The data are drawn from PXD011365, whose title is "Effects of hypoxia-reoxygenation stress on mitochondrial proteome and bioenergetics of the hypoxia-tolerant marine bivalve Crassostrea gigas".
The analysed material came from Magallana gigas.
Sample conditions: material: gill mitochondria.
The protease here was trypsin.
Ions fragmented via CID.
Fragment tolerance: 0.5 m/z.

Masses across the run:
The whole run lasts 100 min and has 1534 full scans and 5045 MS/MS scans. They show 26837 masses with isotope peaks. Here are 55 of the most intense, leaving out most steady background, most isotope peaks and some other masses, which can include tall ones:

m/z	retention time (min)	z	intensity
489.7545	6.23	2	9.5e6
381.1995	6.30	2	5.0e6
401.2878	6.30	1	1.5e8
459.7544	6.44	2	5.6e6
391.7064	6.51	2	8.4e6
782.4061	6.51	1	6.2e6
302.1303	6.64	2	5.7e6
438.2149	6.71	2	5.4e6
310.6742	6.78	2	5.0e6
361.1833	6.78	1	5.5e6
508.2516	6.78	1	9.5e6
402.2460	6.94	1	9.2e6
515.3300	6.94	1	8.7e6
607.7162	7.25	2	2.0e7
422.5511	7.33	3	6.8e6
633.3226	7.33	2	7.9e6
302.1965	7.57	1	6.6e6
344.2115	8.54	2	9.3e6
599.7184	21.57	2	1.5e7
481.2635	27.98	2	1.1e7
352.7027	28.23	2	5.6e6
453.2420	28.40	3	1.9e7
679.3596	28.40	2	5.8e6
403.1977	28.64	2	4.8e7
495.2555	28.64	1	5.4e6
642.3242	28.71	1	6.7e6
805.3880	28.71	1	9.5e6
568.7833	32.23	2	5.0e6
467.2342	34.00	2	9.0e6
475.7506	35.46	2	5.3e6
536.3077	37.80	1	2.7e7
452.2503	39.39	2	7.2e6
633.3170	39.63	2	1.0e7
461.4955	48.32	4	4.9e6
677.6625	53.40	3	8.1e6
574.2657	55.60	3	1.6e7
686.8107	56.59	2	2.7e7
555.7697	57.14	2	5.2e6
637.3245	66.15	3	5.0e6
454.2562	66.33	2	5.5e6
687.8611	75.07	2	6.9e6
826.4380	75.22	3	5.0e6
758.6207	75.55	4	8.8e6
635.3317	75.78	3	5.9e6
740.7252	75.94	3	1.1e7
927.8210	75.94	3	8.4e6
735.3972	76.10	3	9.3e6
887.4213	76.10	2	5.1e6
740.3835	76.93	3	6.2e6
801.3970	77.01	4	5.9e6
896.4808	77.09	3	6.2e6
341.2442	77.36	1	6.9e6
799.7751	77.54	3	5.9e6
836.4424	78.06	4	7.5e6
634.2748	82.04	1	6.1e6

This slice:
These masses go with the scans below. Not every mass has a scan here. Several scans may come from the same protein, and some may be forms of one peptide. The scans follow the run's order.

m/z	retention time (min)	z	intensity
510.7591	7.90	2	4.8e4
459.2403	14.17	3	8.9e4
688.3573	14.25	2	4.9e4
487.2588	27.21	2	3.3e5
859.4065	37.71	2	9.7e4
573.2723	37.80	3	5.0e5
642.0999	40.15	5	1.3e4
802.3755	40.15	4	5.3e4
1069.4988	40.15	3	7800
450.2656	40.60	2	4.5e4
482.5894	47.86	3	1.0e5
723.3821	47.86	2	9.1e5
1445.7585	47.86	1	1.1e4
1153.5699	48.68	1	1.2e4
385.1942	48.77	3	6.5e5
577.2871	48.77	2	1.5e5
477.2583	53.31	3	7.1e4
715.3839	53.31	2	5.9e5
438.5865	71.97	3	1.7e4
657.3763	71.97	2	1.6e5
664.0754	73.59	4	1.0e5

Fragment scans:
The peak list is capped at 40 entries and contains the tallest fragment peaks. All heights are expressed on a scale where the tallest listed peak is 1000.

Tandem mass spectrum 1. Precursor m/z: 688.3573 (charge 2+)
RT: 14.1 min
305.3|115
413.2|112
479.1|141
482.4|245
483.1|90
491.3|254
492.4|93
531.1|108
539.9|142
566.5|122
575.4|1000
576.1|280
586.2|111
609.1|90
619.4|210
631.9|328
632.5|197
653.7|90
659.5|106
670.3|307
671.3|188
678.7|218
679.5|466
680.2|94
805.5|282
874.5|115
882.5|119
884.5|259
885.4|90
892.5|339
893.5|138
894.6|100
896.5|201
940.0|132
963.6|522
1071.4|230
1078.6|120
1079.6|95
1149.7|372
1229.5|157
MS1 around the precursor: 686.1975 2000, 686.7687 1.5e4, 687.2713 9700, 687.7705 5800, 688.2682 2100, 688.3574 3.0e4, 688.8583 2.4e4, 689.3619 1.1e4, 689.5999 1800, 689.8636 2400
Top hit: LLADASGEKGESAK
Reliability: 99%
Competing matches: -
Protein: NADH dehydrogenase [ubiquinone] 1 alpha subcomplex subunit 7 (A0A8W8K8P3, Magallana gigas)
Fragment ions: y3 = 305.3; b4 = 413.2; y10++ = 482.4; y5 = 491.3; y5 iso1 = 492.4; y11++ = 539.9; y12-H2O++ = 566.5; y12++ = 575.4; y6 = 619.4; y13++ = 631.9; p-H2O++ = 679.5; y8 = 805.5; y9-H2O = 874.5; y9 = 892.5; y9 iso1 = 893.5; y10 = 963.6; y11 = 1078.6; y11 iso1 = 1079.6; y12 = 1149.7

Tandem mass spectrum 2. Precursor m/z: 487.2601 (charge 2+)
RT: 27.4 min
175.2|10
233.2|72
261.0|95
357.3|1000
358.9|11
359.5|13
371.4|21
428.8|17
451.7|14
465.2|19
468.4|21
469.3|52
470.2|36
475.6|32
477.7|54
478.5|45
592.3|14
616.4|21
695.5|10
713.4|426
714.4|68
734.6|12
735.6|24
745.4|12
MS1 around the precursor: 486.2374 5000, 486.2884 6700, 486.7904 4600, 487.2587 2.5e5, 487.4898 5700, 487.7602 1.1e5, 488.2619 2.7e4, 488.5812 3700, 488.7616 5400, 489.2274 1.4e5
Top hit: FLPEQSPR
Reliability: 75%
Competing matches: -
Protein: NADH dehydrogenase [ubiquinone] 1 alpha subcomplex subunit 7 (A0A8W8K8P3, Magallana gigas), if the peptide is right
Fragment ions: y1 = 175.2; a2 = 233.2; b2 = 261.0; y6++ = 357.3; y5 = 616.4; y6 = 713.4; y6 iso1 = 714.4

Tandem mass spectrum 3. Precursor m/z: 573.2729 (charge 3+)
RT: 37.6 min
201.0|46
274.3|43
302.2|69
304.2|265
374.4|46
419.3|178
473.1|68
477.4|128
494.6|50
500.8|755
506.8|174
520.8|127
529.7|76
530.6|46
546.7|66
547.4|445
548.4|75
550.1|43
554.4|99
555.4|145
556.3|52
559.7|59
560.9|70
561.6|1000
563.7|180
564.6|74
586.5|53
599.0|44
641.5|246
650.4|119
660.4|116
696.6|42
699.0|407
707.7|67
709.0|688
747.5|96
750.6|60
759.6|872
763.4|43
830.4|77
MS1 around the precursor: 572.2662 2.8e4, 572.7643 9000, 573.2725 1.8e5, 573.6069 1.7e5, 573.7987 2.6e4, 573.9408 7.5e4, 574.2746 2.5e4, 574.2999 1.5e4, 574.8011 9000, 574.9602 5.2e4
Top hit: AETPWKEESIQDER
Reliability: 99%
Competing matches: -
Protein: Small integral membrane protein 12 (A0A8W8I8H8, Magallana gigas)
Fragment ions: b3 = 302.2; y2 = 304.2; y6++ = 374.4; y3 = 419.3; b8-H2O++ = 477.4; y12+++ = 506.8; b9-H2O++ = 520.8; y4 = 547.4; y4 iso1 = 548.4; b10++ = 586.5; b11-H2O++ = 641.5; b11++ = 650.4; y5 or y10++ = 660.4; b12-H2O++ = 699.0; y11++ = 709.0; y6 = 747.5; y12++ = 759.6; b13-H2O++ = 763.4

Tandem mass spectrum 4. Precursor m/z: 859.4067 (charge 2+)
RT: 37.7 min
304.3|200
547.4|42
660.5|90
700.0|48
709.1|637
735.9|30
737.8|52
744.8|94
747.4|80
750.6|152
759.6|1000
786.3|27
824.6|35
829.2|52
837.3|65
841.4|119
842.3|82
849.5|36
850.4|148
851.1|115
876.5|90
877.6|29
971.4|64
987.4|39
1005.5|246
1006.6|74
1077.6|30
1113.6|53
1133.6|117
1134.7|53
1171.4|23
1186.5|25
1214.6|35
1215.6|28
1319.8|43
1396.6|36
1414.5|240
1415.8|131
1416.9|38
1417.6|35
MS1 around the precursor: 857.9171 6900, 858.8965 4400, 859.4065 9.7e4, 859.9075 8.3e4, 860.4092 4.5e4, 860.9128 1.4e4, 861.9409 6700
Same neutral mass as scan 3, in a different charge state and at about the same time. The peaks in common include scan 3's y2, y4, y6, y11++ and y12++.
Top hit: AETPWKEESIQDER
Reliability: 99%
Competing matches: -
Protein: Small integral membrane protein 12 (A0A8W8I8H8, Magallana gigas)
Fragment ions: y2 = 304.3; y4 = 547.4; y5 = 660.5; y11++ = 709.1; y6 = 747.4; y12-H2O++ = 750.6; y12++ = 759.6; p-H2O++ = 850.4; y7 = 876.5; y7 iso1 = 877.6; b8 = 971.4; y8-H2O = 987.4; y8 = 1005.5; y8 iso1 = 1006.6; y9 = 1133.6; y9 iso1 = 1134.7; y10 = 1319.8; b12-H2O = 1396.6; b12 = 1414.5

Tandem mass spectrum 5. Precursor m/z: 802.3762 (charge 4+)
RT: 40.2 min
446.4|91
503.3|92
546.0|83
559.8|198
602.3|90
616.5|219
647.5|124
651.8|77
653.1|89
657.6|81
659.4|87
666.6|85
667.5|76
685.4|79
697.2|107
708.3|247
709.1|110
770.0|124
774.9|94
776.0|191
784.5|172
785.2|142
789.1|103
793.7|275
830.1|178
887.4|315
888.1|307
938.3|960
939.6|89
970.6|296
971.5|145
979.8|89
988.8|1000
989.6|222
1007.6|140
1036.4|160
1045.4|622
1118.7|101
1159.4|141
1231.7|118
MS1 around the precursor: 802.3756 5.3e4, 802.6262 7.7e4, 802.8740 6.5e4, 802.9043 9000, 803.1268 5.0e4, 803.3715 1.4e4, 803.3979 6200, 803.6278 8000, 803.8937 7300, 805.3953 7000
Top hit: VSGM(+15.99)TVREEIITTDDEDTANTNSVSGSHPK
Reliability: 90%
Competing matches: -
Protein: Apextrin C-terminal domain-containing protein (CGI_10002913, K1Q5H3, Magallana gigas)
Fragment ions: b9++ = 503.3; b10++ = 559.8; b11++ = 616.5; y19+++ = 659.4; y20+++ = 697.2; b14++ = 774.9; y16++ = 830.1; y17++ = 887.4; y18++ = 938.3; y26+++ = 939.6; y28+++ = 1007.6; y20++ = 1045.4; b10 = 1118.7; b11 = 1231.7

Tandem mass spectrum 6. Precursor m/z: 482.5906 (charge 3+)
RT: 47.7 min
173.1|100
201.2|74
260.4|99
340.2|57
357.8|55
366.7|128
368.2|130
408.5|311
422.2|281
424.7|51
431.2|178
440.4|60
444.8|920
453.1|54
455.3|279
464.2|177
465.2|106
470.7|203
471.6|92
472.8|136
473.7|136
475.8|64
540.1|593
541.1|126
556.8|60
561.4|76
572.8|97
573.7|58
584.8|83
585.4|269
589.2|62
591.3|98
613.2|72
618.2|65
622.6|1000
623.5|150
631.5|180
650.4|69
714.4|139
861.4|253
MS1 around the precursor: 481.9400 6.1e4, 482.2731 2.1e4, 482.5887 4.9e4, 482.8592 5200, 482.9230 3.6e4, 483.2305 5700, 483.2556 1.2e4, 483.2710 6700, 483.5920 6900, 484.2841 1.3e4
Top hit: M(+15.99)VTPSVTEVPELK
Reliability: 90%
Competing matches: -
Protein: Small integral membrane protein 12 (A0A8W8I8H8, Magallana gigas)
Fragment ions: y2 = 260.4; b7++ = 366.7; y7++ = 408.5; b8-H2O++ = 422.2; b8++ = 431.2; b11-H2O++ = 584.8; y5 = 585.4; y11-H2O++ = 591.3; b6 = 631.5; y6 = 714.4; b8 = 861.4

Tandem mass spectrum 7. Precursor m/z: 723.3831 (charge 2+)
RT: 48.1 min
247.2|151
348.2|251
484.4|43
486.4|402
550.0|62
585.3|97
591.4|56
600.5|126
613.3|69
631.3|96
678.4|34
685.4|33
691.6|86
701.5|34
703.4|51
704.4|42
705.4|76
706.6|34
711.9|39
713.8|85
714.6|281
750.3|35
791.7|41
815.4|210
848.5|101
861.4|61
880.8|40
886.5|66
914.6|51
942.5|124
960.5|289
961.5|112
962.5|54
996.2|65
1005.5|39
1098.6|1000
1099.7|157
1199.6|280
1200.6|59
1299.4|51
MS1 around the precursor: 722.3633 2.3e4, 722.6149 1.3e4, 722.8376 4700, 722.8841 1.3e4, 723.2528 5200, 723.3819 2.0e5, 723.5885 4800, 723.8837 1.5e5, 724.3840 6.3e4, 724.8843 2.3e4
Same neutral mass as scan 6, in a different charge state and at about the same time. Recurring here: scan 6's b6, b8 and y5.
Top hit: M(+15.99)VTPSVTEVPELK
Reliability: 99%
Competing matches: -
Protein: Small integral membrane protein 12 (A0A8W8I8H8, Magallana gigas)
Fragment ions: b2 = 247.2; b3 = 348.2; y4 = 486.4; y10++ = 550.0; y5 = 585.3; y11-H2O++ = 591.4; y11++ = 600.5; b6-H2O = 613.3; b6 = 631.3; p-H2O++ = 714.6; y7 = 815.4; b8 = 861.4; y8 = 914.6; b9-H2O = 942.5; b9 = 960.5; b9 iso1 = 961.5; y10 = 1098.6; y10 iso1 = 1099.7; y11 = 1199.6; y11 iso1 = 1200.6

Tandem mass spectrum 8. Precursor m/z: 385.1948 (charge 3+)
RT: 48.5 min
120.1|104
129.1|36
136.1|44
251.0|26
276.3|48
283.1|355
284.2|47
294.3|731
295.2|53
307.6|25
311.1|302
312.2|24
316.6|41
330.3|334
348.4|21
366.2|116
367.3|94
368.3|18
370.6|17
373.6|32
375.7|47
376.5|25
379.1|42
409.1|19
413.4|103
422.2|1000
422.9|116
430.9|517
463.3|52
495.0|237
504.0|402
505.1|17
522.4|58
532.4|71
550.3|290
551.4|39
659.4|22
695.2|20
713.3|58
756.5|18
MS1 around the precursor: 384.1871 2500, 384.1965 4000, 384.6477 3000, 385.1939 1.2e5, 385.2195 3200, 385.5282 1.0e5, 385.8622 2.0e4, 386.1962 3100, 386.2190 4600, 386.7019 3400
Top hit: FYSPHIDFK
Reliability: 99%
Competing matches: -
Protein: NADH dehydrogenase [ubiquinone] 1 alpha subcomplex subunit 4 (A0A8W8ND54, Magallana gigas)
Fragment ions: imm. F = 120.1; y1-H2O = 129.1; imm. Y = 136.1; a2 = 283.1; y2 = 294.3; b2 = 311.1; b5++ = 316.6; y5++ = 330.3; b6++ = 373.6; y7-H2O++ = 413.4; y7++ = 422.2; b7++ = 430.9; y8-H2O++ or b4 = 495.0; y8++ = 504.0; y4 = 522.4; y5 = 659.4; y6 = 756.5

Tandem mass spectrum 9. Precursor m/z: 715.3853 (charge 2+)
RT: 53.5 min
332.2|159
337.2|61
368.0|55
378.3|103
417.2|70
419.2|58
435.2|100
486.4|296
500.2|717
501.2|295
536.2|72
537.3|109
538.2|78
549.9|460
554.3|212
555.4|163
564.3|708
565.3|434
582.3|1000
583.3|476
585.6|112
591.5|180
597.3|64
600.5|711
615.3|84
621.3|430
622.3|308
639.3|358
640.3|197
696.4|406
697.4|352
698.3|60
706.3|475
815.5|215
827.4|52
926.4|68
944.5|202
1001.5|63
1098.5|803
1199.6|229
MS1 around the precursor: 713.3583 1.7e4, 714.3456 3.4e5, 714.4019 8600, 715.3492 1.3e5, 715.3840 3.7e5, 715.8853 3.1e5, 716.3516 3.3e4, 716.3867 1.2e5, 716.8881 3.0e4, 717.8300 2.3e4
Compared with scan 7, this peptide measures about 16.00 Da lighter. Shared peaks include scan 7's y4, y5, y7, y10, y10++, y11 and y11++. Moved by the same mass: scan 7's b3 to 332.2, b6 to 615.3, b9 to 944.5.
Top hit: MVTPSVTEVPELK
Reliability: 99%
Competing matches: -
Protein: Small integral membrane protein 12 (A0A8W8I8H8, Magallana gigas)
Fragment ions: b3 = 332.2; y4 = 486.4; y10++ = 549.9; y5 = 585.6; y11-H2O++ = 591.5; b6-H2O = 597.3; y11++ = 600.5; b6 = 615.3; p-H2O++ = 706.3; y7 = 815.5; b8-H2O = 827.4; b9-H2O = 926.4; b9 = 944.5; y9 = 1001.5; y10 = 1098.5; y11 = 1199.6

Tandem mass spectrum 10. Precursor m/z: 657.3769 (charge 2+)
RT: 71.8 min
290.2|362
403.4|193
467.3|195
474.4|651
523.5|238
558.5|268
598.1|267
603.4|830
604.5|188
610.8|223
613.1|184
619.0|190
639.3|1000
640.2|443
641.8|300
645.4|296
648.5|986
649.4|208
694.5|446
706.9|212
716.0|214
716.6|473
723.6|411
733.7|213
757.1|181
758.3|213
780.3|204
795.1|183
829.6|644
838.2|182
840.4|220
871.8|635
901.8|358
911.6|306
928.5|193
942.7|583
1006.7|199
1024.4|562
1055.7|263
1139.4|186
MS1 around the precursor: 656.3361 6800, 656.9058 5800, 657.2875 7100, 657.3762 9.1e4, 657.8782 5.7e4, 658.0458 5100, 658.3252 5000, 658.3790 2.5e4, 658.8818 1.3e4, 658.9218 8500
Top hit: GNSIILLEALDR
Reliability: 99%
Competing matches: -
Protein: Small nuclear ribonucleoprotein G (A0A8W8IYN0, Magallana gigas)
Fragment ions: y2 = 290.2; y3 = 403.4; b5-H2O = 467.3; y4 = 474.4; y5 = 603.4; y5 iso1 = 604.5; p-H2O++ = 648.5; y6 = 716.6; y7 = 829.6; b8 = 840.4; b9 = 911.6; y8 = 942.7; b10-H2O = 1006.7; y9 = 1055.7

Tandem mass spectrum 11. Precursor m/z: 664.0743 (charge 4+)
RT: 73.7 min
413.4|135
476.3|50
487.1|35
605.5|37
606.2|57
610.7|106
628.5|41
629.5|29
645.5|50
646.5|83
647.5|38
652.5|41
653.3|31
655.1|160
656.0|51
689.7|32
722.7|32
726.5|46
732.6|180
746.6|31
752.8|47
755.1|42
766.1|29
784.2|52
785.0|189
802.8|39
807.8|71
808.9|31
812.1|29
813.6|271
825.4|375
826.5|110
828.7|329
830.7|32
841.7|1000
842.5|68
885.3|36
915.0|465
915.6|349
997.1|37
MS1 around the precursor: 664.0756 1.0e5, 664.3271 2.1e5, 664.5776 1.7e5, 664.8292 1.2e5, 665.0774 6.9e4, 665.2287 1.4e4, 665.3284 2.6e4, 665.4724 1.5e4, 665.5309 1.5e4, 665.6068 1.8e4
Top hit: GIMPHGYELFAHTNLFYGEELSK
Reliability: 90%
Competing matches: -
Protein: NADH dehydrogenase [ubiquinone] 1 alpha subcomplex subunit 13 (A0A8W8IAL6, Magallana gigas)
Fragment ions: y7++ = 413.4; y4 = 476.3; y5 = 605.5; b16+++ = 610.7; y13++ = 755.1; b14++ or y20+++ = 785.0; y7 = 825.4; y7 iso1 = 826.5; y14++ or y21+++ = 828.7; b15++ = 841.7; b16++ = 915.0

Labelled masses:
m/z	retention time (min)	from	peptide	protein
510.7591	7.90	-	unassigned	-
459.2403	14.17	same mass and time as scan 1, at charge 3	LLADASGEKGESAK	NADH dehydrogenase [ubiquinone] 1 alpha subcomplex subunit 7 (A0A8W8K8P3)
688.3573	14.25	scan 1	LLADASGEKGESAK	NADH dehydrogenase [ubiquinone] 1 alpha subcomplex subunit 7 (A0A8W8K8P3)
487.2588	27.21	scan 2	FLPEQSPR (uncertain)	NADH dehydrogenase [ubiquinone] 1 alpha subcomplex subunit 7 (A0A8W8K8P3), if the peptide is right
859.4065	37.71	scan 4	AETPWKEESIQDER	Small integral membrane protein 12 (A0A8W8I8H8)
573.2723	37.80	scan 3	AETPWKEESIQDER	Small integral membrane protein 12 (A0A8W8I8H8)
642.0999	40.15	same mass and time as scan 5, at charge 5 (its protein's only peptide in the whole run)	VSGM(+15.99)TVREEIITTDDEDTANTNSVSGSHPK	Apextrin C-terminal domain-containing protein (K1Q5H3) (rests on one peptide)
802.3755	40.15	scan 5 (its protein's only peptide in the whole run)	VSGM(+15.99)TVREEIITTDDEDTANTNSVSGSHPK	Apextrin C-terminal domain-containing protein (K1Q5H3) (rests on one peptide)
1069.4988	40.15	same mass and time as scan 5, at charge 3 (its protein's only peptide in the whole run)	VSGM(+15.99)TVREEIITTDDEDTANTNSVSGSHPK	Apextrin C-terminal domain-containing protein (K1Q5H3) (rests on one peptide)
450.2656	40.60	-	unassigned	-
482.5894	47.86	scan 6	M(+15.99)VTPSVTEVPELK	Small integral membrane protein 12 (A0A8W8I8H8)
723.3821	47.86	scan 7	M(+15.99)VTPSVTEVPELK	Small integral membrane protein 12 (A0A8W8I8H8)
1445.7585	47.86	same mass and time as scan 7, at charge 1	M(+15.99)VTPSVTEVPELK	Small integral membrane protein 12 (A0A8W8I8H8)
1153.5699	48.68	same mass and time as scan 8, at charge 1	FYSPHIDFK	NADH dehydrogenase [ubiquinone] 1 alpha subcomplex subunit 4 (A0A8W8ND54)
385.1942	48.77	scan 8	FYSPHIDFK	NADH dehydrogenase [ubiquinone] 1 alpha subcomplex subunit 4 (A0A8W8ND54)
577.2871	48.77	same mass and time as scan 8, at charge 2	FYSPHIDFK	NADH dehydrogenase [ubiquinone] 1 alpha subcomplex subunit 4 (A0A8W8ND54)
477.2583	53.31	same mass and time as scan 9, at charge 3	MVTPSVTEVPELK	Small integral membrane protein 12 (A0A8W8I8H8)
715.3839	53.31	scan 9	MVTPSVTEVPELK	Small integral membrane protein 12 (A0A8W8I8H8)
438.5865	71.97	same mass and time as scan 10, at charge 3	GNSIILLEALDR	Small nuclear ribonucleoprotein G (A0A8W8IYN0)
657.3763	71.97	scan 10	GNSIILLEALDR	Small nuclear ribonucleoprotein G (A0A8W8IYN0)
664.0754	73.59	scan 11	GIMPHGYELFAHTNLFYGEELSK	NADH dehydrogenase [ubiquinone] 1 alpha subcomplex subunit 13 (A0A8W8IAL6)

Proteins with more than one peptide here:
- Scans 3, 4, 6, 7 and 9: 2 peptides of Small integral membrane protein 12 (A0A8W8I8H8, Magallana gigas). These scans cover residues 38-51 and 59-71 of its 95 residues.